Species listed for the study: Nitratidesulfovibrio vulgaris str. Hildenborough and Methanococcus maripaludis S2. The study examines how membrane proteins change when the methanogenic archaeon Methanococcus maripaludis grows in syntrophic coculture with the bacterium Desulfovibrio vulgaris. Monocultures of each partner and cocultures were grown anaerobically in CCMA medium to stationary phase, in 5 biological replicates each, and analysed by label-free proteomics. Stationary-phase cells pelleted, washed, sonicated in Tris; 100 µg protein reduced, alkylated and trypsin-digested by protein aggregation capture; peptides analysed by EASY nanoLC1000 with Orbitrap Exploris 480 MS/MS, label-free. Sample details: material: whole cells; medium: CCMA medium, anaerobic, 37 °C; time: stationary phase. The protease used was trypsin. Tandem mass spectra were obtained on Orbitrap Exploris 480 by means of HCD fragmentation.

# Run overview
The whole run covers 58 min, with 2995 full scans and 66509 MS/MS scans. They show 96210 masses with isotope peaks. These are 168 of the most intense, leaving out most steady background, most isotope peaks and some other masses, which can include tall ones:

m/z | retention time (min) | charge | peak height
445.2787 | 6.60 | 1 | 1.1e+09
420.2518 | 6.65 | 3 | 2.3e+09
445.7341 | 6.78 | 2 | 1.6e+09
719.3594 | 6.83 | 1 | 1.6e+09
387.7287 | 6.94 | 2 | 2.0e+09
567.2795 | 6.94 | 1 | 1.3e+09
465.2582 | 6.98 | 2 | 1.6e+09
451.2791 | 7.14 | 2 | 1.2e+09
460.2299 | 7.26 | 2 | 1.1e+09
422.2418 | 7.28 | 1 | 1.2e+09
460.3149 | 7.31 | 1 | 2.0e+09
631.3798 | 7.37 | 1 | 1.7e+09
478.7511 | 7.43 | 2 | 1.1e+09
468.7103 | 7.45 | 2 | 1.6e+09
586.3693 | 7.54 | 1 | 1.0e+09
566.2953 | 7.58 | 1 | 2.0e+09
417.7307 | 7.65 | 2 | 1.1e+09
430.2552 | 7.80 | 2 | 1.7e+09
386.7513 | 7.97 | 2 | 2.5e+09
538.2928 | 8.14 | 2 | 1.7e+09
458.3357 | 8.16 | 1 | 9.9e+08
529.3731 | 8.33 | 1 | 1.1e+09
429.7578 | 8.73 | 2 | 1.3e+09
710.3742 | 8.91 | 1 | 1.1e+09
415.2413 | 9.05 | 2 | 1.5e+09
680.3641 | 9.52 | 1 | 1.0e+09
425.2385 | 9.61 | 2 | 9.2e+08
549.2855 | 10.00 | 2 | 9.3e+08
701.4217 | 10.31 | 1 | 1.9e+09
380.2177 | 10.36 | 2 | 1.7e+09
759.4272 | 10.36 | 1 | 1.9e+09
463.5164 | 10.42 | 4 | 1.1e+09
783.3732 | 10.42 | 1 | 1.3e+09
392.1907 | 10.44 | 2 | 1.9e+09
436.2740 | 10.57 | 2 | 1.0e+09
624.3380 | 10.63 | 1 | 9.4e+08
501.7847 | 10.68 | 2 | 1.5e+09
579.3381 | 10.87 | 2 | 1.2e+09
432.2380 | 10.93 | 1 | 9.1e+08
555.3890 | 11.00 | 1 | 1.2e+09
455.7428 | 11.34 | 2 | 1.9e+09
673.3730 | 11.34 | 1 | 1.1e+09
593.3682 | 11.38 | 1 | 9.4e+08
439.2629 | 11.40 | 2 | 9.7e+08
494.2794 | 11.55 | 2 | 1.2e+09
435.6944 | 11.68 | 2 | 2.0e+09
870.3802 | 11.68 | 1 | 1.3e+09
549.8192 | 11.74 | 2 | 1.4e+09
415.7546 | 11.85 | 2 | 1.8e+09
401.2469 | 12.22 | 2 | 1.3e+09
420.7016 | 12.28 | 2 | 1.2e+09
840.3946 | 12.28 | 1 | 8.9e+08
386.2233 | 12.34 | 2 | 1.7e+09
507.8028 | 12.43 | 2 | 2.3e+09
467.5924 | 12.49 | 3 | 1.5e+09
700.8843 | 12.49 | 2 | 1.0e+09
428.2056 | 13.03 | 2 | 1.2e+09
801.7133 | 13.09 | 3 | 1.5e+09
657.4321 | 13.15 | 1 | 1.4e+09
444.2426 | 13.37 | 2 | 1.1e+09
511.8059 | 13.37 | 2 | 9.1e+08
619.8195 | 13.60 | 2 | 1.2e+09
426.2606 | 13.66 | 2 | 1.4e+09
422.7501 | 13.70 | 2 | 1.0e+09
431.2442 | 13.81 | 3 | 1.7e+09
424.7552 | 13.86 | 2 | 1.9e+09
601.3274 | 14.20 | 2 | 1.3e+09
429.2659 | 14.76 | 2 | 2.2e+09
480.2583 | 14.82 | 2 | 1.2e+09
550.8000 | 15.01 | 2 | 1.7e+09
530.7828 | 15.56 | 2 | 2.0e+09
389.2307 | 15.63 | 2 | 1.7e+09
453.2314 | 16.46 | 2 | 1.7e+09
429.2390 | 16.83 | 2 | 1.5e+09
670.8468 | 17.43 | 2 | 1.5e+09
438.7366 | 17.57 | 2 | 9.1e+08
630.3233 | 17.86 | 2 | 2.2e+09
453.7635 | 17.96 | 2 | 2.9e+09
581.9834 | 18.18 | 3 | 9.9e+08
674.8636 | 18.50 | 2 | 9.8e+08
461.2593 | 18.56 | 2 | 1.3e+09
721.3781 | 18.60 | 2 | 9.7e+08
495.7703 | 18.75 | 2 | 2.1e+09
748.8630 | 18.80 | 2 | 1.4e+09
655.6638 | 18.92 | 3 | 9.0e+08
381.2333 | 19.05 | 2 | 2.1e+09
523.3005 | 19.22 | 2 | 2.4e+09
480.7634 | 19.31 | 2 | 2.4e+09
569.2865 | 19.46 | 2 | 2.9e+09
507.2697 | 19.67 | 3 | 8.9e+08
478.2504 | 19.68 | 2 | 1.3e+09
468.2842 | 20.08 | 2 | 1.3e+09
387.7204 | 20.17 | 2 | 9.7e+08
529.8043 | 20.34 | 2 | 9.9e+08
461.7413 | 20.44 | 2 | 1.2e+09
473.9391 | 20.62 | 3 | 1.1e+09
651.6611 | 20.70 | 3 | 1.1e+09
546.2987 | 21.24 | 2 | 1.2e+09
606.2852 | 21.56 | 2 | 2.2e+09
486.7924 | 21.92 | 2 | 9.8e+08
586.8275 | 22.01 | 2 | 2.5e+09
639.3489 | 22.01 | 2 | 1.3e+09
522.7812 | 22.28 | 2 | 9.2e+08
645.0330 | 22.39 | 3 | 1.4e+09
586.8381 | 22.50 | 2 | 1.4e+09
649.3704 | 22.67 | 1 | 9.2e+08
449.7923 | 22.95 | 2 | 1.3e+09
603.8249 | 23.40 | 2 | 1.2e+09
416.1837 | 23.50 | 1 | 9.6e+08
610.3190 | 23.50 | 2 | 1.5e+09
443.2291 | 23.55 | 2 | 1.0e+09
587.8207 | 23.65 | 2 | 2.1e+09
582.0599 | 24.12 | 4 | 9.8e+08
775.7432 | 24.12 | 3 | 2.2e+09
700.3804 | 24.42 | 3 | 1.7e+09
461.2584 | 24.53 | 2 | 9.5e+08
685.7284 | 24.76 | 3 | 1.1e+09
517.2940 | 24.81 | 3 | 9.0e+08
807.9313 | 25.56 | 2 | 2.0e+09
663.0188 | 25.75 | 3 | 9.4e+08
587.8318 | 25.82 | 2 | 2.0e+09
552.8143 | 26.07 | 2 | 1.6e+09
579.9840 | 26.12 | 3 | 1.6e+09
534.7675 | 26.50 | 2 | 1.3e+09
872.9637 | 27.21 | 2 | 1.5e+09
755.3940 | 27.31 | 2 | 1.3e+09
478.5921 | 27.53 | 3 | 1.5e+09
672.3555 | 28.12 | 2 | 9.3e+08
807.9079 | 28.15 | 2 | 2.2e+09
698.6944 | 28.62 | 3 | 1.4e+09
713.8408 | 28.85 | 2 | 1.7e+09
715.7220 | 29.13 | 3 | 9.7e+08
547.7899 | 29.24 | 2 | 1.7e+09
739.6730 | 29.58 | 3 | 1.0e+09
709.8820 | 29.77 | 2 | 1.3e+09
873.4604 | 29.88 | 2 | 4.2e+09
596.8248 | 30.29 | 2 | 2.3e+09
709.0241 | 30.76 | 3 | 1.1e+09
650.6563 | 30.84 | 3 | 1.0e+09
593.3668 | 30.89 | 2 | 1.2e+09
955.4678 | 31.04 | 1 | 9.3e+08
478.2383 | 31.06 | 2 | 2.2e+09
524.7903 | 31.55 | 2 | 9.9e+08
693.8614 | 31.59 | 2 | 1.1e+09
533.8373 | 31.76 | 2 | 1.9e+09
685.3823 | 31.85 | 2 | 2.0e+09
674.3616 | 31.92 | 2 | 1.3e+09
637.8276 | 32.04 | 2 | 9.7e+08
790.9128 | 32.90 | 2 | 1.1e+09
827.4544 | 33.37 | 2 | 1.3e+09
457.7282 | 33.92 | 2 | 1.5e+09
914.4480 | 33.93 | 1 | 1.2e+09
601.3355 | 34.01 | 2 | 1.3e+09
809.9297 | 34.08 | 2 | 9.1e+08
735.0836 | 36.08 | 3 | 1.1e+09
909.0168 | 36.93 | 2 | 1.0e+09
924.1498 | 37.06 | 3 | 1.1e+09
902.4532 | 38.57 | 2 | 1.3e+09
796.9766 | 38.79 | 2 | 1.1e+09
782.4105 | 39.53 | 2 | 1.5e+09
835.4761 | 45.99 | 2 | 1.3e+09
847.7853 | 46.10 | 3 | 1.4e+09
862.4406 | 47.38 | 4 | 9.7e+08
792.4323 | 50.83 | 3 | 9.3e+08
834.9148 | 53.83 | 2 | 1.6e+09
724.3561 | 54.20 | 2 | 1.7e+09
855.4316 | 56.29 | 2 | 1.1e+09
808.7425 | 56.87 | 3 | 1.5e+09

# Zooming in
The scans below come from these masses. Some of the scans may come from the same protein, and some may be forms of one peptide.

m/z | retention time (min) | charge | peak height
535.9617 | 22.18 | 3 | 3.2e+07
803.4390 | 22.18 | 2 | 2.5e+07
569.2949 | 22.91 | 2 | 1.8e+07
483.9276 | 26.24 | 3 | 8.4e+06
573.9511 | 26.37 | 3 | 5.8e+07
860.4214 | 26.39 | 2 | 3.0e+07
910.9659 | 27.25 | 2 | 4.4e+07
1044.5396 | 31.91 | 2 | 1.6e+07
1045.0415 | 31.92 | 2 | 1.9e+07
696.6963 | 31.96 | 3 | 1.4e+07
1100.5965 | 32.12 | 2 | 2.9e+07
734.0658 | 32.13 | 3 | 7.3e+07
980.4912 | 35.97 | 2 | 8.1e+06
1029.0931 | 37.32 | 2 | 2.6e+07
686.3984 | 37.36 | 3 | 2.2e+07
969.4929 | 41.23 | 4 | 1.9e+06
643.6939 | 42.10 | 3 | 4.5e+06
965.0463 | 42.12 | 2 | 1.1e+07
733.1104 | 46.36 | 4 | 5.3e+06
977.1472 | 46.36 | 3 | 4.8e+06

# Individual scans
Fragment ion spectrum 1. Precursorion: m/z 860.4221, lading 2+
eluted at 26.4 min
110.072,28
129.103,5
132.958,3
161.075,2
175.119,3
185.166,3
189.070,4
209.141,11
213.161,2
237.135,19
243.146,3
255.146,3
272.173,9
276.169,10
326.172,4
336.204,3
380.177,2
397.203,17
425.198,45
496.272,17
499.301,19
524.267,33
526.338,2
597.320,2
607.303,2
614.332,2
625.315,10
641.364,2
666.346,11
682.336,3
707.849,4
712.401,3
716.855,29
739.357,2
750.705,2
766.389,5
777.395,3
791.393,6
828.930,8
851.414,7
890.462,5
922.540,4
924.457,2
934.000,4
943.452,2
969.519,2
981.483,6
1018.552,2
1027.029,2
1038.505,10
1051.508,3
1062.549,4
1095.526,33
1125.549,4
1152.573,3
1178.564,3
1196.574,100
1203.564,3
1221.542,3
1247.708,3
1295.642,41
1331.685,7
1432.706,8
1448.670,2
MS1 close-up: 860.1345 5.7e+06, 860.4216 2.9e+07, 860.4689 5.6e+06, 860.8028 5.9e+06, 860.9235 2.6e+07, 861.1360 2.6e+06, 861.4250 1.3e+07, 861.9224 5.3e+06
Fragment matches:
- y1 +R, 175.119
- y2 +P, 272.173
- y4 +NI, 499.301
- y5 +D, 614.332
- y6 +Y, 777.395
- y7 +F, 924.457
- y8 +G, 981.483
- y9 +G, 1038.505
- y10 +G, 1095.526
- y11 +T, 1196.574
- y12 +V, 1295.642
- y13 +H, 1432.706
- y13++, 716.855
- y14++ +V, 766.389
- b2 +GM, 189.070
- b4 +VH, 425.198
- b5 +V, 524.267
- b6 +T, 625.315
- b7 +G, 682.336
- b8 +G, 739.357
- b10 +GF, 943.452
- b12 +YD, 1221.542
- b14 +NI, 1448.670
- y2-NH3, 255.146
- y11-H2O, 1178.564
- y13-H2O++, 707.849
- b6-H2O, 607.303
- a2, 161.075
- a4, 397.203
- a5, 496.272
- a6, 597.320
- parent-H2O++, 851.414
- int(VH-CO), 209.141
- int(VH), 237.135
- int(VHV), 336.204
- Imm-H, 110.072
Proposed sequence: GMVHVTGGGFYDNIPR
Certainty: 0.99
From: Phosphoribosylformylglycinamidine cyclo-ligase (purM, Q72C78, Nitratidesulfovibrio vulgaris)
Likely also present: VLNKADAPLPLDPSEKVSAEIDTR (3+), giving b2 213.161, y2 276.169, b5 526.338, b6 641.364, b7 712.401, y7 791.393, y8 890.462, b9 922.540, y9 1018.552, b12 1247.708, y12 1331.685

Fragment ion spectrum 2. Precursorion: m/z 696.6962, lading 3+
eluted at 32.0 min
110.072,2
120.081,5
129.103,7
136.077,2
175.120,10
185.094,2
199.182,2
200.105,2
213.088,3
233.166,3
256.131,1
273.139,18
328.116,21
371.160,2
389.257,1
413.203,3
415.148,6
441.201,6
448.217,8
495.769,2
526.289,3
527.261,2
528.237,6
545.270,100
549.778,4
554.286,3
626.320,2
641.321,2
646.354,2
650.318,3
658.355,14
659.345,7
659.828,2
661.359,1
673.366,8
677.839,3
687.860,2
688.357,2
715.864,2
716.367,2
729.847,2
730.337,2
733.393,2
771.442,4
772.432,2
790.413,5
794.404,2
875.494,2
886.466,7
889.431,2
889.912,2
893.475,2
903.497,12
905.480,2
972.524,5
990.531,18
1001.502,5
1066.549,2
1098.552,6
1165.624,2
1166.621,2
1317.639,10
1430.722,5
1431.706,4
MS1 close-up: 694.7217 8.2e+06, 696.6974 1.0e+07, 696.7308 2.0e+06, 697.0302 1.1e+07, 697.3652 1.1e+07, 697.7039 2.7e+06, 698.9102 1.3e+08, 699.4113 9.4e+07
Fragment matches:
- y1 +R, 175.120
- y4 +GTD, 448.217
- y5 +P, 545.270
- y5++, 273.139
- y6 +L, 658.355
- y7 +L, 771.442
- y8 +D, 886.466
- y9 +D, 1001.502
- y10 +P, 1098.552
- y10++, 549.778
- b3 +KLF, 389.257
- b5 +EQ, 646.354
- b6 +S, 733.393
- b7 +G, 790.413
- b8 +L, 903.497
- b9 +S, 990.531
- b9++, 495.769
- b12 +PDD, 1317.639
- b13 +L, 1430.722
- b13++, 715.864
- y5-H2O, 527.261
- b6-NH3, 716.367
- b9-H2O, 972.524
- b12-H2O++, 650.318
- int(SP), 185.094
- int(PD), 213.088
- int(PGT), 256.131
- int(PDD), 328.116
- int(PGTD), 371.160
- int(LSPD), 413.203
- int(SPDD), 415.148
- int(PDDL), 441.201
- int(PDDLL), 554.286
- Imm-F, 120.081
Proposed sequence: KLFEQSGLSPDDLLPGTDR
Certainty: 0.99
From: Phosphoribosylformylglycinamidine cyclo-ligase (purM, Q72C78, Nitratidesulfovibrio vulgaris)

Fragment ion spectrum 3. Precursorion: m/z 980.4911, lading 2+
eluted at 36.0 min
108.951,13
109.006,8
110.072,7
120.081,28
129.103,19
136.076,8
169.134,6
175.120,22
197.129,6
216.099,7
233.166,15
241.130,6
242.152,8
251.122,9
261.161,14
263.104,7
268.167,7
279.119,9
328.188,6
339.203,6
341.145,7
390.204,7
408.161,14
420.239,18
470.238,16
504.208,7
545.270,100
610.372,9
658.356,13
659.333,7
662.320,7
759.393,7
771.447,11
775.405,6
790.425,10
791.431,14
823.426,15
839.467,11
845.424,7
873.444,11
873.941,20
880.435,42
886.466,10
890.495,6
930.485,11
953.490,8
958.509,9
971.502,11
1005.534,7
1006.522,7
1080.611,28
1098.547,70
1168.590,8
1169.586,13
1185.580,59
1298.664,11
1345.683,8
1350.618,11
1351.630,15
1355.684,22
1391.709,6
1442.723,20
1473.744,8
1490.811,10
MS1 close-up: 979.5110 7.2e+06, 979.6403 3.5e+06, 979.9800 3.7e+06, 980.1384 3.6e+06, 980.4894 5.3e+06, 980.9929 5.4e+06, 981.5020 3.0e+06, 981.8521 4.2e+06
Compared with scan 2, the neutral mass is about 128.10 Da lighter. Shared peaks include scan 2's y1, y5, y6, y7, y8 and y10. Shifted by that mass: scan 2's b3 to 261.161 (b2 here), b7 to 662.320 (b6 here), b8 to 775.405 (b7 here).
Fragment matches:
- y1 +R, 175.120
- y5, 545.270
- y6 +L, 658.356
- y7 +L, 771.447
- y8 +D, 886.466
- y10 +PD, 1098.547
- y11 +S, 1185.580
- y12 +L, 1298.664
- y13 +G, 1355.684
- y14 +S, 1442.723
- b2 +LF, 261.161
- b3 +E, 390.204
- b6 +QSG, 662.320
- b7 +L, 775.405
- a2, 233.166
- int(QS), 216.099
- int(LPG), 268.167
- Imm-F, 120.081
Proposed sequence: LFEQSGLSPDDLLPGTDR
Certainty: 0.99
From: Phosphoribosylformylglycinamidine cyclo-ligase (purM, Q72C78, Nitratidesulfovibrio vulgaris)
Likely also present: AAVVFGAGGYDELTPLGPAR (2+), giving b3 242.152, y6 610.372, y13 1345.683, y15 1473.744

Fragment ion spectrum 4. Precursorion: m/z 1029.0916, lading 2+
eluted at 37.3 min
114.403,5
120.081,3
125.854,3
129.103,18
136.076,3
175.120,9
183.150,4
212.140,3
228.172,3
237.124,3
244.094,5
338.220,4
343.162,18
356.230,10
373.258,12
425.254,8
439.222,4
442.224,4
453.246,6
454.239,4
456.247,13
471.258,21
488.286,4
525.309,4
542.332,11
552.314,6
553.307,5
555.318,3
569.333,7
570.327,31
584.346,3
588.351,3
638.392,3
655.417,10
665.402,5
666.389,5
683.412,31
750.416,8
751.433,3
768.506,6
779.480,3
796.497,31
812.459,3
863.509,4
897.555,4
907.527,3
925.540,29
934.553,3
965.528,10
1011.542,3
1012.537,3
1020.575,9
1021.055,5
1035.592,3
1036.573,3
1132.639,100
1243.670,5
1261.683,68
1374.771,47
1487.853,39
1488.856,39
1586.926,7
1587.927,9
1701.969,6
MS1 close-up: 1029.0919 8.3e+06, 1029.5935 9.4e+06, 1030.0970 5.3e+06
Fragment matches:
- y1 +R, 175.120
- y3 +VV, 373.258
- y4 +D, 488.286
- y6 +YV, 750.416
- y7 +I, 863.509
- y9 +TA, 1035.592
- y10 +P, 1132.639
- y11 +E, 1261.683
- y12 +I, 1374.771
- y13 +L, 1487.853
- y14 +V, 1586.926
- b2 +KV, 228.172
- b3 +Q, 356.230
- b4 +D, 471.258
- b5 +V, 570.327
- b6 +L, 683.412
- b7 +I, 796.497
- b8 +E, 925.540
- y11-H2O, 1243.670
- b3-H2O, 338.220
- b4-H2O, 453.246
- b5-H2O, 552.314
- b6-H2O, 665.402
- b6-NH3, 666.389
- b8-H2O, 907.527
- a5, 542.332
- a6, 655.417
- a7, 768.506
- parent-NH3++, 1020.575
- int(QD), 244.094
- int(VQD), 343.162
- int(QDVL), 456.247
- Imm-Y, 136.076
- y13 M+1, 1488.856
- y14 M+1, 1587.927
Proposed sequence: KVQDVLIEPTAIYVDVVR
Certainty: 0.99
From: Phosphoribosylformylglycinamidine cyclo-ligase (purM, Q72C78, Nitratidesulfovibrio vulgaris)

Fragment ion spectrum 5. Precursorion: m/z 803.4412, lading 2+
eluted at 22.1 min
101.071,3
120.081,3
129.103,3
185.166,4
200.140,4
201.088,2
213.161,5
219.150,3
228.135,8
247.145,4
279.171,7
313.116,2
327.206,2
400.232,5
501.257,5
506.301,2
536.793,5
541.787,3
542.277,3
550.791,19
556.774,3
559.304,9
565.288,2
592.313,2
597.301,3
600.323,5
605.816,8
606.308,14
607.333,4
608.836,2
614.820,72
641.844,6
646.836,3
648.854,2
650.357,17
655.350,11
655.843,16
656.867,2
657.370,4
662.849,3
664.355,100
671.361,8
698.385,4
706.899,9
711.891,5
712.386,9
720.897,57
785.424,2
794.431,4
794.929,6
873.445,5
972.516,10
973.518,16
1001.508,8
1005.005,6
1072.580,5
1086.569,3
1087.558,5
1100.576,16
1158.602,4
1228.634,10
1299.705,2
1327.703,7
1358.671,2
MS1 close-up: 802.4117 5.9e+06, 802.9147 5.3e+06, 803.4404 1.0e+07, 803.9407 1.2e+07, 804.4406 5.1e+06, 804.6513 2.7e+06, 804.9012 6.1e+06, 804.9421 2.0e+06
Fragment matches:
- y2 +LF, 279.171
- y4 +QV, 506.301
- b3 +RKD, 400.232
- b5 +KE, 657.370
- b7 +SE, 873.445
- b8 +Q, 1001.508
- b8++, 501.257
- b9 +V, 1100.576
- b9++, 550.791
- b10 +Q, 1228.634
- b10++, 614.820
- b11 +V, 1327.703
- b11++, 664.355
- b12++ +L, 720.897
- b9-H2O++, 541.787
- b9-NH3++, 542.277
- b10-H2O++, 605.816
- b10-NH3++, 606.308
- b11-H2O++, 655.350
- b11-NH3++, 655.843
- b12-H2O++, 711.891
- b12-NH3++, 712.386
- a9, 1072.580
- a11, 1299.705
- parent-H2O++, 794.431
- parent-NH3++, 794.929
- int(VL-CO), 185.166
- int(QV-CO), 200.140
- int(VL), 213.161
- int(QV), 228.135
- int(VQV), 327.206
- Imm-Q, 101.071
- Imm-F, 120.081
Proposed sequence: RKDKESEQVQVLF
Certainty: 0.99
From: Phosphoribosylformylglycinamidine cyclo-ligase (purM, Q72C78, Nitratidesulfovibrio vulgaris)

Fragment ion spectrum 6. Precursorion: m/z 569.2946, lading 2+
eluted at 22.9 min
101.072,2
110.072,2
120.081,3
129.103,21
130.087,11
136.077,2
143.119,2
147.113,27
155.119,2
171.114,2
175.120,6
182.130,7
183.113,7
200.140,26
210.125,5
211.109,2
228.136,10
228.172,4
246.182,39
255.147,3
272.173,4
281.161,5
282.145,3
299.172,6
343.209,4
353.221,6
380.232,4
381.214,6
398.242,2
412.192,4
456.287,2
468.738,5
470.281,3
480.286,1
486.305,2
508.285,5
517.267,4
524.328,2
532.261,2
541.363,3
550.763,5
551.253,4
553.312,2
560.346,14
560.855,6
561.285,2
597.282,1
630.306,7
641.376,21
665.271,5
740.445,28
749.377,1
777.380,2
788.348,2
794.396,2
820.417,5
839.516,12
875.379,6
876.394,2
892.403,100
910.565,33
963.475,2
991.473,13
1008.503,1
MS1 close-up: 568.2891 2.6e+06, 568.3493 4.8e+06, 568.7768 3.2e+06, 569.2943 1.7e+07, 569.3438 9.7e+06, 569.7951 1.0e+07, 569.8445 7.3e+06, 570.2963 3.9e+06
Fragment matches:
- y1 +K, 147.113
- y2 +V, 246.182
- y4 +FD, 508.285
- b2 +NI, 228.136
- b5 +MRD, 630.306
- b6 +F, 777.380
- b7 +D, 892.403
- b8 +V, 991.473
- y1-H2O, 129.103
- y1-NH3, 130.087
- y2-H2O, 228.172
- b2-H2O, 210.125
- b2-NH3, 211.109
- b7-NH3, 875.379
- a2, 200.140
- a6, 749.377
- a8, 963.475
- Imm-F, 120.081
Proposed sequence: NIMRDFDVK
Certainty: 0.99
From: Phosphoribosylformylglycinamidine cyclo-ligase (purM, Q72C78, Nitratidesulfovibrio vulgaris)
Likely also present: QVAVVANLAPR (2+), giving y1 175.120, y2 272.173, b3 299.172, y3 343.209, b4 398.242, y6 641.376, y7 740.445, y8 839.516

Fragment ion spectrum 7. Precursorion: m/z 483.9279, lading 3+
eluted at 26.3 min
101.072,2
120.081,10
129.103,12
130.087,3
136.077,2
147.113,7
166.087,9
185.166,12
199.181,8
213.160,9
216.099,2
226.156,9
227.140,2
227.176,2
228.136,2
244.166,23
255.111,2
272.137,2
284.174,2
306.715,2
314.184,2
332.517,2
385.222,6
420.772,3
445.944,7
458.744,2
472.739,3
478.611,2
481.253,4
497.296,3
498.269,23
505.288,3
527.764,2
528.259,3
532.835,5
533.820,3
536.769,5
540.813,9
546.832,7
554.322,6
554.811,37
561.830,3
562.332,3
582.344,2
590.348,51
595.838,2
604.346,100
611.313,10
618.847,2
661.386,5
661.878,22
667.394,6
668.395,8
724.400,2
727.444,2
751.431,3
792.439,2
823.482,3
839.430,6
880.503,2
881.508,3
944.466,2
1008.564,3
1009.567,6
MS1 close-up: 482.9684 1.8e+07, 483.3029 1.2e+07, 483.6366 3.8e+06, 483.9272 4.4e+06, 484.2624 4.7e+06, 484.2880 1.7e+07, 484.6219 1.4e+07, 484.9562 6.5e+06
Relative to scan 5, the neutral mass is about 156.11 Da lighter. Moved by the same mass, divided by the ion's charge: that scan's b9 to 944.466 (b8 here), b9++ to 472.739 (b8++ here), b10++ to 536.769 (b9++ here).
Fragment matches:
- y1 +F, 166.087
- b8, 944.466
- b8++, 472.739
- b9++ +Q, 536.769
- b9-H2O++, 527.764
- b9-NH3++, 528.259
- Imm-Q, 101.072
- Imm-F, 120.081
Proposed sequence: KDKESEQVQVLF
Certainty: 0.90
From: Phosphoribosylformylglycinamidine cyclo-ligase (purM, Q72C78, Nitratidesulfovibrio vulgaris)
Likely also present: DRLPEIDRLVPK (3+), giving y1 147.113, y2 244.166, b2 272.137, b3 385.222, b5 611.313, b6 724.400, y6 727.444, b7 839.430

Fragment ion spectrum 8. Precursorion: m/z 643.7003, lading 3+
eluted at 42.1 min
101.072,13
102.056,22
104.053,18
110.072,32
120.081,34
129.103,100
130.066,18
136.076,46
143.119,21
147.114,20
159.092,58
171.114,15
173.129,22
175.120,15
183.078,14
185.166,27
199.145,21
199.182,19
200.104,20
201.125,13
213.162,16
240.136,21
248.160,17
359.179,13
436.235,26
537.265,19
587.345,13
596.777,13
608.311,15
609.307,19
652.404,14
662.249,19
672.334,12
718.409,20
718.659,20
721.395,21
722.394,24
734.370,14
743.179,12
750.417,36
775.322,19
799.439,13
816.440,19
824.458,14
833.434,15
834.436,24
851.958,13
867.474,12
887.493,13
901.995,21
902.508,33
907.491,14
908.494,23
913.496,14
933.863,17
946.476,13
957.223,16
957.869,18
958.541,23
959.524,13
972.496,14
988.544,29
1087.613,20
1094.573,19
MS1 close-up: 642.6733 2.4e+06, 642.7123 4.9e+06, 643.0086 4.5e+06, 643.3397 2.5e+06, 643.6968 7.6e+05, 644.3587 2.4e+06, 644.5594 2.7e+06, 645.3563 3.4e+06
Fragment matches:
- y1 +R, 175.120
- y5, 587.345
- y6 +Y, 750.417
- Imm-Q, 101.072
- Imm-E, 102.056
- Imm-Y, 136.076
Proposed sequence: VQDVLIEPTAIYVDVVR
Certainty: 0.60
From: Phosphoribosylformylglycinamidine cyclo-ligase (purM, Q72C78, Nitratidesulfovibrio vulgaris), if the peptide is right

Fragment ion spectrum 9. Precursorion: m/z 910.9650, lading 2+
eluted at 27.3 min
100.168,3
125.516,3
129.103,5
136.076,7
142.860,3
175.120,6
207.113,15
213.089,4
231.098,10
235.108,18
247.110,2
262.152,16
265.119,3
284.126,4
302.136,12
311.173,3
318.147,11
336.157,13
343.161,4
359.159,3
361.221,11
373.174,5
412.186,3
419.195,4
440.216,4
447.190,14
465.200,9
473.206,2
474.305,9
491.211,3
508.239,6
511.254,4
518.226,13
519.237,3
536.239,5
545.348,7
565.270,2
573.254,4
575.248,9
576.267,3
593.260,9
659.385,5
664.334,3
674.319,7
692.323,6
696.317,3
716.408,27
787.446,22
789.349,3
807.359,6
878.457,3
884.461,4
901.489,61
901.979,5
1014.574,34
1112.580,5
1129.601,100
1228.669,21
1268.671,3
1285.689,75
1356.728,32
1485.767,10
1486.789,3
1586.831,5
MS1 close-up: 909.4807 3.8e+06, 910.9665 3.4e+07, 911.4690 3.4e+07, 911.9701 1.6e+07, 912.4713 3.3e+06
Fragment matches:
- y1 +R, 175.120
- y2 +S, 262.152
- y3 +V, 361.221
- y4 +L, 474.305
- y5 +A, 545.348
- y6 +N, 659.385
- y7 +G, 716.408
- y8 +A, 787.446
- y9 +N, 901.489
- y10 +I, 1014.574
- y11 +D, 1129.601
- y12 +V, 1228.669
- y13 +G, 1285.689
- y14 +A, 1356.728
- y15 +E, 1485.767
- y16 +T, 1586.831
- b2 +AY, 235.108
- b3 +T, 336.157
- b4 +E, 465.200
- b5 +A, 536.239
- b6 +G, 593.260
- b7 +V, 692.323
- b8 +D, 807.359
- y9-NH3, 884.461
- y11-NH3, 1112.580
- y13-NH3, 1268.671
- b3-H2O, 318.147
- b4-H2O, 447.190
- b5-H2O, 518.226
- b6-H2O, 575.248
- b7-H2O, 674.319
- b8-H2O, 789.349
- a2, 207.113
- a5, 508.239
- a7, 664.334
- int(TE-H2O), 213.089
- int(TE), 231.098
- int(YT-H2O), 247.110
- int(YT), 265.119
- int(TEA-H2O), 284.126
- int(TEA), 302.136
- int(DIN), 343.161
- int(TEAG), 359.159
- Imm-Y, 136.076
Proposed sequence: AYTEAGVDINAGNALVSR
Certainty: 0.99
From: Phosphoribosylformylglycinamidine cyclo-ligase (purM, Q72C78, Nitratidesulfovibrio vulgaris)

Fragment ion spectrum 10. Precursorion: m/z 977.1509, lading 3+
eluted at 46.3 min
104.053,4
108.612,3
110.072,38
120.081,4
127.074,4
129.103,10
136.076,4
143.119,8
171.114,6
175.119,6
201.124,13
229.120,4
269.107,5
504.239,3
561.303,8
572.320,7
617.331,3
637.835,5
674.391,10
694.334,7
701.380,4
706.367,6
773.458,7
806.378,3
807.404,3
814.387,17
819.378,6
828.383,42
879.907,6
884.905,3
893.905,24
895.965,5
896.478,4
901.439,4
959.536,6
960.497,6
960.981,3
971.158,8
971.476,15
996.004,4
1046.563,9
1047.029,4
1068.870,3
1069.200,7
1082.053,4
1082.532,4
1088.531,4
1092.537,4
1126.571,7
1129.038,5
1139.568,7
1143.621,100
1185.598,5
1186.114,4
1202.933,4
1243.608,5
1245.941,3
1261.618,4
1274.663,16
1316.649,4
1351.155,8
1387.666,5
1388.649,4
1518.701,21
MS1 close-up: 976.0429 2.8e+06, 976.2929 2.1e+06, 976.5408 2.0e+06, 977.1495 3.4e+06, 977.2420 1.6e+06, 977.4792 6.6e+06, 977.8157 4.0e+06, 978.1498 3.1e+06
Fragment matches:
- y1 +R, 175.119
- y5, 561.303
- y6 +I, 674.391
- y7 +V, 773.458
- y8 +W, 959.536
- y9 +S, 1046.563
- y10 +P, 1143.621
- y10++, 572.320
- y11 +M, 1274.663
- y11++, 637.835
- y12++ +H, 706.367
- y14++ +AM, 807.404
- y20++, 1185.598
- y23++ +SED, 1351.155
- b2 +EV, 229.120
- b12, 1387.666
- b12++, 694.334
- b13 +M, 1518.701
- b14++ +H, 828.383
- b15++ +M, 893.905
- b14-H2O++, 819.378
- b15-H2O++, 884.905
- a2, 201.124
- parent-NH3+++, 971.476
- int(IG-CO), 143.119
- int(IG), 171.114
- int(MH), 269.107
- Imm-M, 104.053
- Imm-H, 110.072
Proposed sequence: EVSEDIMNRLEAMHMPSWVIGSIER
Certainty: 0.90
From: Phosphoribosylformylglycinamidine cyclo-ligase (purM, Q72C78, Nitratidesulfovibrio vulgaris)

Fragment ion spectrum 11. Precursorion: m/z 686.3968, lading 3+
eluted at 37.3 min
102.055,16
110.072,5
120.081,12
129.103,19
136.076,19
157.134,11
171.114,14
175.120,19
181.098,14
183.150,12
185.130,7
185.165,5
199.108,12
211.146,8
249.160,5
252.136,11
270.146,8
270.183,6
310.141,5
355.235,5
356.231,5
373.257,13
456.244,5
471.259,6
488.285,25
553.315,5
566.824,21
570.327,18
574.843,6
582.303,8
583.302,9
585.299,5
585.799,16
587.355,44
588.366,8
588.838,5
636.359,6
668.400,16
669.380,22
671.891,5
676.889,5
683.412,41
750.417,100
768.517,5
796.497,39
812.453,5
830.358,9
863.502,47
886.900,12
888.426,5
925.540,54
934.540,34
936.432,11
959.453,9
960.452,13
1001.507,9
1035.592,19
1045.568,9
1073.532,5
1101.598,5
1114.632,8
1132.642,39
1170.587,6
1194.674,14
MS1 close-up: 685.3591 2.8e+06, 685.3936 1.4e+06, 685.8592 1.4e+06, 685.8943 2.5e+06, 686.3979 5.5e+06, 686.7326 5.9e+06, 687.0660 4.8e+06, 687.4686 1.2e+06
Same neutral mass as scan 4, at another charge and at about the same time. Shared peaks include scan 4's b8, y1, y3, y4, y6, y7, y9 and y10.
Fragment matches:
- y1 +R, 175.120
- y3 +VV, 373.257
- y4 +D, 488.285
- y5 +V, 587.355
- y6 +Y, 750.417
- y7 +I, 863.502
- y8 +A, 934.540
- y9 +T, 1035.592
- y10 +P, 1132.642
- y10++, 566.824
- b3 +KVQ, 356.231
- b4 +D, 471.259
- b5 +V, 570.327
- b6 +L, 683.412
- b7 +I, 796.497
- b8 +E, 925.540
- b11 +PTA, 1194.674
- y10-H2O, 1114.632
- b2-NH3, 211.146
- b10-H2O++, 553.315
- b11-H2O++, 588.838
- int(AI-CO), 157.134
- int(PT-CO), 171.114
- int(PT-H2O), 181.098
- int(AI), 185.130
- int(PT), 199.108
- int(PTA-H2O), 252.136
- int(PTA), 270.146
- int(QDVL), 456.244
- Imm-E, 102.055
- Imm-Y, 136.076
Proposed sequence: KVQDVLIEPTAIYVDVVR
Certainty: 0.99
From: Phosphoribosylformylglycinamidine cyclo-ligase (purM, Q72C78, Nitratidesulfovibrio vulgaris)

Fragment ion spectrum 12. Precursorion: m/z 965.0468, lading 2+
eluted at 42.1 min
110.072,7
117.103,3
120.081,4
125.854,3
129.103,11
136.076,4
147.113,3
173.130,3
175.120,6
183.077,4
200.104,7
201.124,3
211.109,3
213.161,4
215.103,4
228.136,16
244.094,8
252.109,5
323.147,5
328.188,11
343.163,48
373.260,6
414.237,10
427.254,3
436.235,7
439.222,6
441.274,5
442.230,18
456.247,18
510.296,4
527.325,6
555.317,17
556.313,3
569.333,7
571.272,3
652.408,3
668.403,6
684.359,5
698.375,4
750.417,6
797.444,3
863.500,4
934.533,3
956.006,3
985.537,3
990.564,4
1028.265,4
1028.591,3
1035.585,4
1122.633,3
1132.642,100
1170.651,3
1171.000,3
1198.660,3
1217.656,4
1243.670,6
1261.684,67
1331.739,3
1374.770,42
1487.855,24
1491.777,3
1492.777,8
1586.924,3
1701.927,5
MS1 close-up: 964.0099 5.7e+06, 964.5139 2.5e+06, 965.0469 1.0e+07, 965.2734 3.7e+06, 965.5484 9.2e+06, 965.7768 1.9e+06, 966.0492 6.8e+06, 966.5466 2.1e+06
Relative to scan 11, this peptide measures about 128.09 Da lighter. Shared peaks include scan 11's y1, y3, y6, y7, y8, y9 and y10. Shifted by that mass: scan 11's b3 to 228.136 (b2 here), b4 to 343.163 (b3 here), b5 to 442.230 (b4 here), b6 to 555.317 (b5 here), b7 to 668.403 (b6 here).
Fragment matches:
- y1 +R, 175.120
- y3 +VV, 373.260
- y6 +YVD, 750.417
- y7 +I, 863.500
- y8 +A, 934.533
- y9 +T, 1035.585
- y10 +P, 1132.642
- y11 +E, 1261.684
- y12 +I, 1374.770
- y13 +L, 1487.855
- y14 +V, 1586.924
- b2 +VQ, 228.136
- b3 +D, 343.163
- b4 +V, 442.230
- b5 +L, 555.317
- b6 +I, 668.403
- b7 +E, 797.444
- y11-H2O, 1243.670
- b2-NH3, 211.109
- a4, 414.237
- a5, 527.325
- int(VL), 213.161
- int(DV), 215.103
- int(QD), 244.094
- int(DVL), 328.188
- int(DVLI), 441.274
- int(QDVL), 456.247
- Imm-Y, 136.076
Proposed sequence: VQDVLIEPTAIYVDVVR
Certainty: 0.99
From: Phosphoribosylformylglycinamidine cyclo-ligase (purM, Q72C78, Nitratidesulfovibrio vulgaris)

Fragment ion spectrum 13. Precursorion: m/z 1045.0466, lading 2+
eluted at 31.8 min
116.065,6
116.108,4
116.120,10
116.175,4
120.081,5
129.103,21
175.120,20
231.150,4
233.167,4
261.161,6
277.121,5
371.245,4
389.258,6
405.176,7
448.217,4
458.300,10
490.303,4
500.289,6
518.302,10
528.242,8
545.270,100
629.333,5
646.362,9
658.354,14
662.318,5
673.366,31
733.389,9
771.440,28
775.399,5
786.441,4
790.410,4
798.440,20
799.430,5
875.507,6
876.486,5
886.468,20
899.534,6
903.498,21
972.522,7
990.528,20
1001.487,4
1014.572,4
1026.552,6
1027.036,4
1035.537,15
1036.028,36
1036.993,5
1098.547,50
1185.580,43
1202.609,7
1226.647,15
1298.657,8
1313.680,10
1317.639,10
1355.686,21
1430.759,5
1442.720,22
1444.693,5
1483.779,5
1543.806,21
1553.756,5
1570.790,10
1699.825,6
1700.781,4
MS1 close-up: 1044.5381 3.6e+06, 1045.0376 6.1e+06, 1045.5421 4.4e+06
Fragment matches:
- y1 +R, 175.120
- y4 +GTD, 448.217
- y5 +P, 545.270
- y6 +L, 658.354
- y7 +L, 771.440
- y8 +D, 886.468
- y9 +D, 1001.487
- y10 +P, 1098.547
- y11 +S, 1185.580
- y12 +L, 1298.657
- y13 +G, 1355.686
- y14 +S, 1442.720
- y15 +Q, 1570.790
- y16 +E, 1699.825
- b3 +KLF, 389.258
- b4 +E, 518.302
- b5 +Q, 646.362
- b6 +S, 733.389
- b7 +G, 790.410
- b8 +L, 903.498
- b9 +S, 990.528
- b11 +PD, 1202.609
- b12 +D, 1317.639
- b14 +LL, 1543.806
- y5-NH3, 528.242
- y15-NH3, 1553.756
- b3-H2O, 371.245
- b4-H2O, 500.289
- b5-NH3, 629.333
- b9-H2O, 972.522
- a4, 490.303
- a8, 875.507
- parent-H2O++, 1035.537
- parent-NH3++, 1036.028
- int(LF-CO), 233.167
- int(LF), 261.161
- int(FE), 277.121
- int(FEQ), 405.176
- Imm-F, 120.081
Proposed sequence: KLFEQSGLSPDDLLPGTDR selected as M+1
Certainty: 0.99
From: Phosphoribosylformylglycinamidine cyclo-ligase (purM, Q72C78, Nitratidesulfovibrio vulgaris)

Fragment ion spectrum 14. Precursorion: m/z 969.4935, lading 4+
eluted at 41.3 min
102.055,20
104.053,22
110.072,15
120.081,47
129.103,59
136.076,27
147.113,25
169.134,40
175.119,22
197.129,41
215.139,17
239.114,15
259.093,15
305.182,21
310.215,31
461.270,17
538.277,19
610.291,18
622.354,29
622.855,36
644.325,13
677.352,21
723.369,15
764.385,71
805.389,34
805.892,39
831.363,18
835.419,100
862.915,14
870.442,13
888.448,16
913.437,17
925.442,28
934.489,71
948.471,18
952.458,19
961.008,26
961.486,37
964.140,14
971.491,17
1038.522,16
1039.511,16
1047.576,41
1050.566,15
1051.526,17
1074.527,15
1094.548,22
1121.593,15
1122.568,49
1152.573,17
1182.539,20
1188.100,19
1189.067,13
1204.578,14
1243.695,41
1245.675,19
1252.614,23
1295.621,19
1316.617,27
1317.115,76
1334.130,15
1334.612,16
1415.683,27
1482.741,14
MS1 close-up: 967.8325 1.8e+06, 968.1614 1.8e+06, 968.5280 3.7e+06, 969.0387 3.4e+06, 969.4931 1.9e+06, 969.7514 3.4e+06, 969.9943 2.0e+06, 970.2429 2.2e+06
Fragment matches:
- y1 +K, 147.113
- y3 +GT, 305.182
- y5 +GV, 461.270
- y7 +TD, 677.352
- y8 +S, 764.385
- y9 +A, 835.419
- y10 +V, 934.489
- y11 +L, 1047.576
- y13 +PV, 1243.695
- y13++, 622.354
- y32+++, 1051.526
- b2 +TH, 239.114
- b6, 610.291
- b7 +L, 723.369
- b9 +SD, 925.442
- b10 +I, 1038.522
- b12 +GG, 1152.573
- b26++, 1316.617
- y1-H2O, 129.103
- int(PVL), 310.215
- Imm-E, 102.055
- Imm-M, 104.053
- Imm-H, 110.072
- Imm-F, 120.081
- y13++ M+1, 622.855
- b26++ M+1, 1317.115
Proposed sequence: THTNGVLSDIGGFGGLFKPDTAGMEEPVLVASTDGVGTK
Certainty: 0.90
From: Phosphoribosylformylglycinamidine cyclo-ligase (purM, Q72C78, Nitratidesulfovibrio vulgaris)

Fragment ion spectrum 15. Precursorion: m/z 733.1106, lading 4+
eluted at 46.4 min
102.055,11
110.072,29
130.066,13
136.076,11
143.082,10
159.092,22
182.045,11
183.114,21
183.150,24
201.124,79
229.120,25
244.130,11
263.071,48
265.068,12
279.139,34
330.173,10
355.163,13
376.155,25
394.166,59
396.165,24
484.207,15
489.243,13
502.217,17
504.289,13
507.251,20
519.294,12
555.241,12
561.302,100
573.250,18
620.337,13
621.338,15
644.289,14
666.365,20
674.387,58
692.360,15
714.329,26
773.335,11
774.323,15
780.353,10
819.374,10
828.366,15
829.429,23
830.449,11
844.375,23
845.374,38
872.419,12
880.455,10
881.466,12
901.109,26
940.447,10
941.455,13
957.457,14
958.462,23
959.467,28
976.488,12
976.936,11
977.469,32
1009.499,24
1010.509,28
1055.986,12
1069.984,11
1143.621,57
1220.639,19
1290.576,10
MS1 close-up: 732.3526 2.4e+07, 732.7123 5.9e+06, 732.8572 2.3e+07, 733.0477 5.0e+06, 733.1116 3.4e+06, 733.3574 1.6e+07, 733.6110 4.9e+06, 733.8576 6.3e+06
The same neutral mass as scan 10, at another charge and at about the same time. Recurring here: scan 10's b2, y5, y6 and y10.
Fragment matches:
- y5, 561.302
- y6 +I, 674.387
- y10, 1143.621
- y23+++, 901.109
- b2 +EV, 229.120
- y4-NH3++, 244.130
- b14-H2O++, 819.374
- b17-H2O++, 976.936
- b18-H2O++, 1069.984
- a1, 102.055
- a2, 201.124
- Imm-H, 110.072
- Imm-W, 159.092
Proposed sequence: EVSEDIMNRLEAMHMPSWVIGSIER
Certainty: 0.60
From: Phosphoribosylformylglycinamidine cyclo-ligase (purM, Q72C78, Nitratidesulfovibrio vulgaris), if the peptide is right
Likely also present: AATEEAAEALIDM[+15.9949]L (2+), giving b2 143.082, y2 279.139, y3 394.166, b5 502.217, y4 507.251, y5 620.337, b7 644.289, b8 773.335, b9 844.375, b10 957.457

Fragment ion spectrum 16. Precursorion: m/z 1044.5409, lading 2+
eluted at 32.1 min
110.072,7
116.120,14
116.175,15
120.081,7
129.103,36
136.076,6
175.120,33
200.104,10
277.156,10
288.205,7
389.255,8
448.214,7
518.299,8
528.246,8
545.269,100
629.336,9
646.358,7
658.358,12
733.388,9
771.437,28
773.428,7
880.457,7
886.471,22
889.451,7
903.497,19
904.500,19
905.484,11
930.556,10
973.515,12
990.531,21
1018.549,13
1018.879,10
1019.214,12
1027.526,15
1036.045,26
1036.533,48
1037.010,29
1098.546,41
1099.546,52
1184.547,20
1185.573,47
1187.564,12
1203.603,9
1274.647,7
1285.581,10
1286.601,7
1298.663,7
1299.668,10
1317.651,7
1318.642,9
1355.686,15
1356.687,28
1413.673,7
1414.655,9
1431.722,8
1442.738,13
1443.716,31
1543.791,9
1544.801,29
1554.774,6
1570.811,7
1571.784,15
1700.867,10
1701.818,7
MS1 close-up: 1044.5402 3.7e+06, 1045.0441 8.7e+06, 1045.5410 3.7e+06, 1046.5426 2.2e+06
The same neutral mass as scan 2, in a different charge state and at about the same time. Shared peaks include that scan's b12, y1, y4, y5, y6, y7, y8 and y10.
Fragment matches:
- y1 +R, 175.120
- y4 +GTD, 448.214
- y5 +P, 545.269
- y6 +L, 658.358
- y7 +L, 771.437
- y8 +D, 886.471
- y10 +PD, 1098.546
- y11 +S, 1185.573
- y12 +L, 1298.663
- y13 +G, 1355.686
- y14 +S, 1442.738
- b3 +KLF, 389.255
- b4 +E, 518.299
- b5 +Q, 646.358
- b6 +S, 733.388
- b8 +GL, 903.497
- b9 +S, 990.531
- b12 +PDD, 1317.651
- b14 +LL, 1543.791
- y5-NH3, 528.246
- b5-NH3, 629.336
- b9-NH3, 973.515
- b13-NH3, 1413.673
- Imm-F, 120.081
- b8 M+1, 904.500
- y10 M+1, 1099.546
- y12 M+1, 1299.668
Proposed sequence: KLFEQSGLSPDDLLPGTDR
Certainty: 0.99
From: Phosphoribosylformylglycinamidine cyclo-ligase (purM, Q72C78, Nitratidesulfovibrio vulgaris)

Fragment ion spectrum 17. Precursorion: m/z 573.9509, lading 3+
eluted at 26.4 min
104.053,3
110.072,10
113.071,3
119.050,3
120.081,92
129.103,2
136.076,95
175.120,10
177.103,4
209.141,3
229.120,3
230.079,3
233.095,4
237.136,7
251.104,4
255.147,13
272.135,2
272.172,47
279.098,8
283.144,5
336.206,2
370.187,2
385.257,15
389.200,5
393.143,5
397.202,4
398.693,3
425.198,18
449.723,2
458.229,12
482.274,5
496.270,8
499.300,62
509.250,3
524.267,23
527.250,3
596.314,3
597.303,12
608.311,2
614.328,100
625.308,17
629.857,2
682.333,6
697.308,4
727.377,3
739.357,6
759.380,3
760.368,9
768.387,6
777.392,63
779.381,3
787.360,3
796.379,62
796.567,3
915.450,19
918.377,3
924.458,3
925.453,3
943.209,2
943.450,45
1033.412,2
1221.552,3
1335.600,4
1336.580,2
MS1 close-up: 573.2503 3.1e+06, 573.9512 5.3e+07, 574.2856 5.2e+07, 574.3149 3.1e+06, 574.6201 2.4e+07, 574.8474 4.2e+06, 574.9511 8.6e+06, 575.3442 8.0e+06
Same neutral mass as scan 1, in a different charge state and at about the same time. The peaks in common include that scan's b8, b10, y1, y2, y4, y5, y6 and y7.
Fragment matches:
- y1 +R, 175.120
- y2 +P, 272.172
- y3 +I, 385.257
- y4 +N, 499.300
- y5 +D, 614.328
- y6 +Y, 777.392
- y6++, 389.200
- y7 +F, 924.458
- b4, 425.198
- b5 +V, 524.267
- b7 +TG, 682.333
- b8 +G, 739.357
- b9 +G, 796.379
- b9++, 398.693
- b10 +F, 943.450
- y2-NH3, 255.147
- y4-NH3, 482.274
- y5-H2O, 596.314
- y5-NH3, 597.303
- y6-H2O, 759.380
- y6-NH3, 760.368
- a4, 397.202
- a5, 496.270
- a9, 768.387
- a10, 915.450
- int(VH-CO), 209.141
- int(DN), 230.079
- int(VH), 237.136
- int(YD-CO), 251.104
- int(YD), 279.098
- int(VHV), 336.206
- int(YDN), 393.143
- Imm-M, 104.053
- Imm-H, 110.072
- Imm-F, 120.081
- Imm-Y, 136.076
Proposed sequence: GMVHVTGGGFYDNIPR
Certainty: 0.99
From: Phosphoribosylformylglycinamidine cyclo-ligase (purM, Q72C78, Nitratidesulfovibrio vulgaris)

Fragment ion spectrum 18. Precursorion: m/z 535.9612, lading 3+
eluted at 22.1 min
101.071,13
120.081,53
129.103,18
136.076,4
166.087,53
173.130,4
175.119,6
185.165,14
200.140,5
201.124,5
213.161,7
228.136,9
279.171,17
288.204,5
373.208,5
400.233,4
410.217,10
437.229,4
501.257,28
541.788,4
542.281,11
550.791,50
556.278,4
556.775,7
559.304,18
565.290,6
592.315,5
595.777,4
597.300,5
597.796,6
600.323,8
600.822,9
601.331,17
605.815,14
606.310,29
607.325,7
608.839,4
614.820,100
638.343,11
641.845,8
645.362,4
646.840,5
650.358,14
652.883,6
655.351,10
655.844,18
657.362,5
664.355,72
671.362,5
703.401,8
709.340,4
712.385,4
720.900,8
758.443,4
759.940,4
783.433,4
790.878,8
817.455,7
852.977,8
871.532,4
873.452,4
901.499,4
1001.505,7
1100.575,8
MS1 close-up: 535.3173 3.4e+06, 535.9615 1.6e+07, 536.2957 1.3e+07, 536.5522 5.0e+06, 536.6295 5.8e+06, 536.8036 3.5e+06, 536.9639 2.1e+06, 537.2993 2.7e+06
Same neutral mass as scan 5, at another charge and at about the same time. Shared peaks include scan 5's b8, b8++, b9, b9++, b10++, b11++, b12++ and y2.
Fragment matches:
- y1 +F, 166.087
- y2 +L, 279.171
- b3 +RKD, 400.233
- b7, 873.452
- b7++, 437.229
- b8 +Q, 1001.505
- b8++, 501.257
- b9 +V, 1100.575
- b9++, 550.791
- b10++ +Q, 614.820
- b11++ +V, 664.355
- b12++ +L, 720.900
- b9-H2O++, 541.788
- b9-NH3++, 542.281
- b10-H2O++, 605.815
- b10-NH3++, 606.310
- b11-H2O++, 655.351
- b11-NH3++, 655.844
- b12-NH3++, 712.385
- int(VL-CO), 185.165
- int(QV-CO), 200.140
- int(VL), 213.161
- int(QV), 228.136
- Imm-Q, 101.071
- Imm-F, 120.081
Proposed sequence: RKDKESEQVQVLF
Certainty: 0.99
From: Phosphoribosylformylglycinamidine cyclo-ligase (purM, Q72C78, Nitratidesulfovibrio vulgaris)

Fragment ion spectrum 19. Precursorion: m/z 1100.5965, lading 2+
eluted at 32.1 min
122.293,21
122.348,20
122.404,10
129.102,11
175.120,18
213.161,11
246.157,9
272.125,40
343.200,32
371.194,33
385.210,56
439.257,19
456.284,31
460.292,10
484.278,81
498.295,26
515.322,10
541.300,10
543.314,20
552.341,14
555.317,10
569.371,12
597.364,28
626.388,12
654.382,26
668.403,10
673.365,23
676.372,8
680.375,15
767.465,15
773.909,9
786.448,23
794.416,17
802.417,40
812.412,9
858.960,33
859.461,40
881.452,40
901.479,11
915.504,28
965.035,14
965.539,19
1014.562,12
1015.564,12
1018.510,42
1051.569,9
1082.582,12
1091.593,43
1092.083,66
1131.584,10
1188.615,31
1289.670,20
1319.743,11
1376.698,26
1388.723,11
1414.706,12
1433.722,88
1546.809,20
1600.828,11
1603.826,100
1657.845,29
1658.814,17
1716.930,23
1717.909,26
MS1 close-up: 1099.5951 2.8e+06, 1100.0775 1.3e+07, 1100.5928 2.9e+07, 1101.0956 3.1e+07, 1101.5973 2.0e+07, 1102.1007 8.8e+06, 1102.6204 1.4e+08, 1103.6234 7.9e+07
Fragment matches:
- y1 +R, 175.120
- y2 +A, 246.157
- y4 +TL, 460.292
- y6 +GY, 680.375
- y7 +N, 794.416
- y8 +S, 881.452
- y9 +H, 1018.510
- y11 +GL, 1188.615
- y12 +T, 1289.670
- y13 +S, 1376.698
- y14 +G, 1433.722
- y15 +L, 1546.809
- y15++, 773.909
- y16 +G, 1603.826
- y16++, 802.417
- y17++ +I, 858.960
- y18++ +L, 915.504
- y19++ +V, 965.035
- b3 +VGD, 272.125
- b4 +V, 371.194
- b5 +L, 484.278
- b6 +I, 597.364
- b7 +G, 654.382
- b8 +L, 767.465
- b14, 1319.743
- a2, 129.102
- a4, 343.200
- a5, 456.284
- a6, 569.371
- a7, 626.388
- parent-H2O++, 1091.593
- parent-NH3++, 1092.083
- int(VL), 213.161
- int(GDVL), 385.210
- y17++ M+1, 859.461
- y19++ M+1, 965.539
Proposed sequence: VGDVLIGLGSTGLHSNGYTLAR
Certainty: 0.99
From: Phosphoribosylformylglycinamidine cyclo-ligase (purM, Q72C78, Nitratidesulfovibrio vulgaris)
Likely also present: KVSEVGPDEMILDIGPATATR (2+), giving b5 543.314, y7 673.365, y8 786.448, y9 901.479, y10 1014.562

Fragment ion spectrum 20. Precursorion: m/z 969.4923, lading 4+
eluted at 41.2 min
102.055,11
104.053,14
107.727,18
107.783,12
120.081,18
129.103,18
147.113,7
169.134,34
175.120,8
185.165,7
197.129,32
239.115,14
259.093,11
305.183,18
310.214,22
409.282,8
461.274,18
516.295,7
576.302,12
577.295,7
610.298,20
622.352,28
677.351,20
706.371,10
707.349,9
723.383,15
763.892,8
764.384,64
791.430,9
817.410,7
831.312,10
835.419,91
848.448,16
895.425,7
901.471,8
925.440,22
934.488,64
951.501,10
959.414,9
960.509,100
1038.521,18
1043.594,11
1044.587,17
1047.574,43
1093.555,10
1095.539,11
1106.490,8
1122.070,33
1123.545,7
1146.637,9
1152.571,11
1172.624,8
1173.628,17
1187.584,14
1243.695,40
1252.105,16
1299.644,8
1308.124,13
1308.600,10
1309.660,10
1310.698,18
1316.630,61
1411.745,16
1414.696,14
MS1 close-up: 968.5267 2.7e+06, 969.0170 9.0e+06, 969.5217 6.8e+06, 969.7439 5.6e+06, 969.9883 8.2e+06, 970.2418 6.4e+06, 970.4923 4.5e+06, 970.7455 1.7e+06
The same precursor as scan 14 and at about the same time. The peaks in common include scan 14's y5, y7, y8, y9, y10, y11, y13 and y13++.
Fragment matches:
- y1 +K, 147.113
- y3 +GT, 305.183
- y5 +GV, 461.274
- y6 +D, 576.302
- y7 +T, 677.351
- y8 +S, 764.384
- y9 +A, 835.419
- y10 +V, 934.488
- y11 +L, 1047.574
- y12 +V, 1146.637
- y13 +P, 1243.695
- y13++, 622.352
- b2 +TH, 239.115
- b6, 610.298
- b7 +L, 723.383
- b9 +SD, 925.440
- b10 +I, 1038.521
- b11 +G, 1095.539
- b12 +G, 1152.571
- b13 +F, 1299.644
- b15++ +GG, 707.349
- b16++ +L, 763.892
- b18++ +FK, 901.471
- b22++, 1093.555
- b23++ +G, 1122.070
- b24++ +M, 1187.584
- b25++ +E, 1252.105
- b26++ +E, 1316.630
- b28++ +PV, 1414.696
- y1-H2O, 129.103
- y9-H2O, 817.410
- b26-NH3++, 1308.124
- int(PV-CO), 169.134
- int(PV), 197.129
- int(EE), 259.093
- int(PVL), 310.214
- int(PVLV), 409.282
- Imm-E, 102.055
- Imm-M, 104.053
- Imm-F, 120.081
Proposed sequence: THTNGVLSDIGGFGGLFKPDTAGMEEPVLVASTDGVGTK
Certainty: 0.99
From: Phosphoribosylformylglycinamidine cyclo-ligase (purM, Q72C78, Nitratidesulfovibrio vulgaris)

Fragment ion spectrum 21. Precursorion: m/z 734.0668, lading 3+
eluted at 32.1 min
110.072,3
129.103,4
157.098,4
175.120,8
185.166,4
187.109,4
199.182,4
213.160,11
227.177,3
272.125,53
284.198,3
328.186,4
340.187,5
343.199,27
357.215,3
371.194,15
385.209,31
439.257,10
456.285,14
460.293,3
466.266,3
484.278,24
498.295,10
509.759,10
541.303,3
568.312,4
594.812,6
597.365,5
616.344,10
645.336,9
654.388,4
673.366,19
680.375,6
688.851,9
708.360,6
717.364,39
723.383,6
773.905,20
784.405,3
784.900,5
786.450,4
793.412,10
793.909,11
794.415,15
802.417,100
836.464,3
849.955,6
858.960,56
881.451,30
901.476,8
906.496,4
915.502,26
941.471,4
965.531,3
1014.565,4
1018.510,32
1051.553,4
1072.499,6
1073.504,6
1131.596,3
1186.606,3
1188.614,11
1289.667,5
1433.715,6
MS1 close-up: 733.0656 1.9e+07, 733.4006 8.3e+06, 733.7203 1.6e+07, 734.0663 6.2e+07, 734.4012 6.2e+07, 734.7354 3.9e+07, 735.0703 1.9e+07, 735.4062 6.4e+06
The same neutral mass as scan 19, in a different charge state and at about the same time. Recurring here: that scan's y9, y11, y12, y14, y15++, y16++, y17++ and y18++.
Fragment matches:
- y1 +R, 175.120
- y4 +TLA, 460.293
- y6 +GY, 680.375
- y7 +N, 794.415
- y8 +S, 881.451
- y9 +H, 1018.510
- y9++, 509.759
- y10 +L, 1131.596
- y11 +G, 1188.614
- y11++, 594.812
- y12 +T, 1289.667
- y12++, 645.336
- y13++ +S, 688.851
- y14 +G, 1433.715
- y14++, 717.364
- y15++ +L, 773.905
- y16++ +G, 802.417
- y17++ +I, 858.960
- y18++ +L, 915.502
- b2 +VG, 157.098
- b3 +D, 272.125
- b4 +V, 371.194
- b5 +L, 484.278
- b6 +I, 597.365
- b7 +G, 654.388
- y14-H2O++, 708.360
- y16-H2O++, 793.412
- y16-NH3++, 793.909
- y17-H2O++, 849.955
- y18-H2O++, 906.496
- b5-H2O, 466.266
- a2, 129.103
- a4, 343.199
- a5, 456.285
- int(VL-CO), 185.166
- int(LI-CO), 199.182
- int(VL), 213.160
- int(LI), 227.177
- int(LIG), 284.198
- int(DVL), 328.186
- int(GDVL), 385.209
- Imm-H, 110.072
Proposed sequence: VGDVLIGLGSTGLHSNGYTLAR
Certainty: 0.99
From: Phosphoribosylformylglycinamidine cyclo-ligase (purM, Q72C78, Nitratidesulfovibrio vulgaris)
Likely also present: KVSEVGPDEMILDIGPATATR (3+), giving y6 616.344, y7 673.366, y8 786.450, y9 901.476, y10 1014.565, b10 1072.499

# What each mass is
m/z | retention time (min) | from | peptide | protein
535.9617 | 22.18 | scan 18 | RKDKESEQVQVLF | purM
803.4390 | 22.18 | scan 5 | RKDKESEQVQVLF | purM
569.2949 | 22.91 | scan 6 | NIMRDFDVK | purM
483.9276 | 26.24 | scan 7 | KDKESEQVQVLF | purM
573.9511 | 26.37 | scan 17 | GMVHVTGGGFYDNIPR | purM
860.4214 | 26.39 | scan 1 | GMVHVTGGGFYDNIPR | purM
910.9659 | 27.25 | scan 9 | AYTEAGVDINAGNALVSR | purM
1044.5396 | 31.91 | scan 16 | KLFEQSGLSPDDLLPGTDR | purM
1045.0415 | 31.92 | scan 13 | KLFEQSGLSPDDLLPGTDR selected as M+1 | purM
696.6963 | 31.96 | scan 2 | KLFEQSGLSPDDLLPGTDR | purM
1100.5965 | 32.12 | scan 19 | VGDVLIGLGSTGLHSNGYTLAR | purM
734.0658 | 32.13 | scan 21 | VGDVLIGLGSTGLHSNGYTLAR | purM
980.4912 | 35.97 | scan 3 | LFEQSGLSPDDLLPGTDR | purM
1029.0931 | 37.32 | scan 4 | KVQDVLIEPTAIYVDVVR | purM
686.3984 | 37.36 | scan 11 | KVQDVLIEPTAIYVDVVR | purM
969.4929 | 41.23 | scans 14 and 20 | THTNGVLSDIGGFGGLFKPDTAGMEEPVLVASTDGVGTK | purM
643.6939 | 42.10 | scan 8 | VQDVLIEPTAIYVDVVR (uncertain) | purM, if the peptide is right
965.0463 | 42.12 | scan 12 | VQDVLIEPTAIYVDVVR | purM
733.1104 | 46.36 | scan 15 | EVSEDIMNRLEAMHMPSWVIGSIER (uncertain) | purM, if the peptide is right
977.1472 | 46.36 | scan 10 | EVSEDIMNRLEAMHMPSWVIGSIER | purM

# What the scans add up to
- Scans 1, 2, 3, 4, 5, 6, 7, 9, 10, 11, 12, 13, 14, 16, 17, 18, 19, 20 and 21: 12 peptides of Phosphoribosylformylglycinamidine cyclo-ligase (purM, Q72C78, Nitratidesulfovibrio vulgaris). These scans cover residues 8-25, 33-71, 178-261 and 313-350 of its 350 residues. Scans 8 and 15 may belong here too.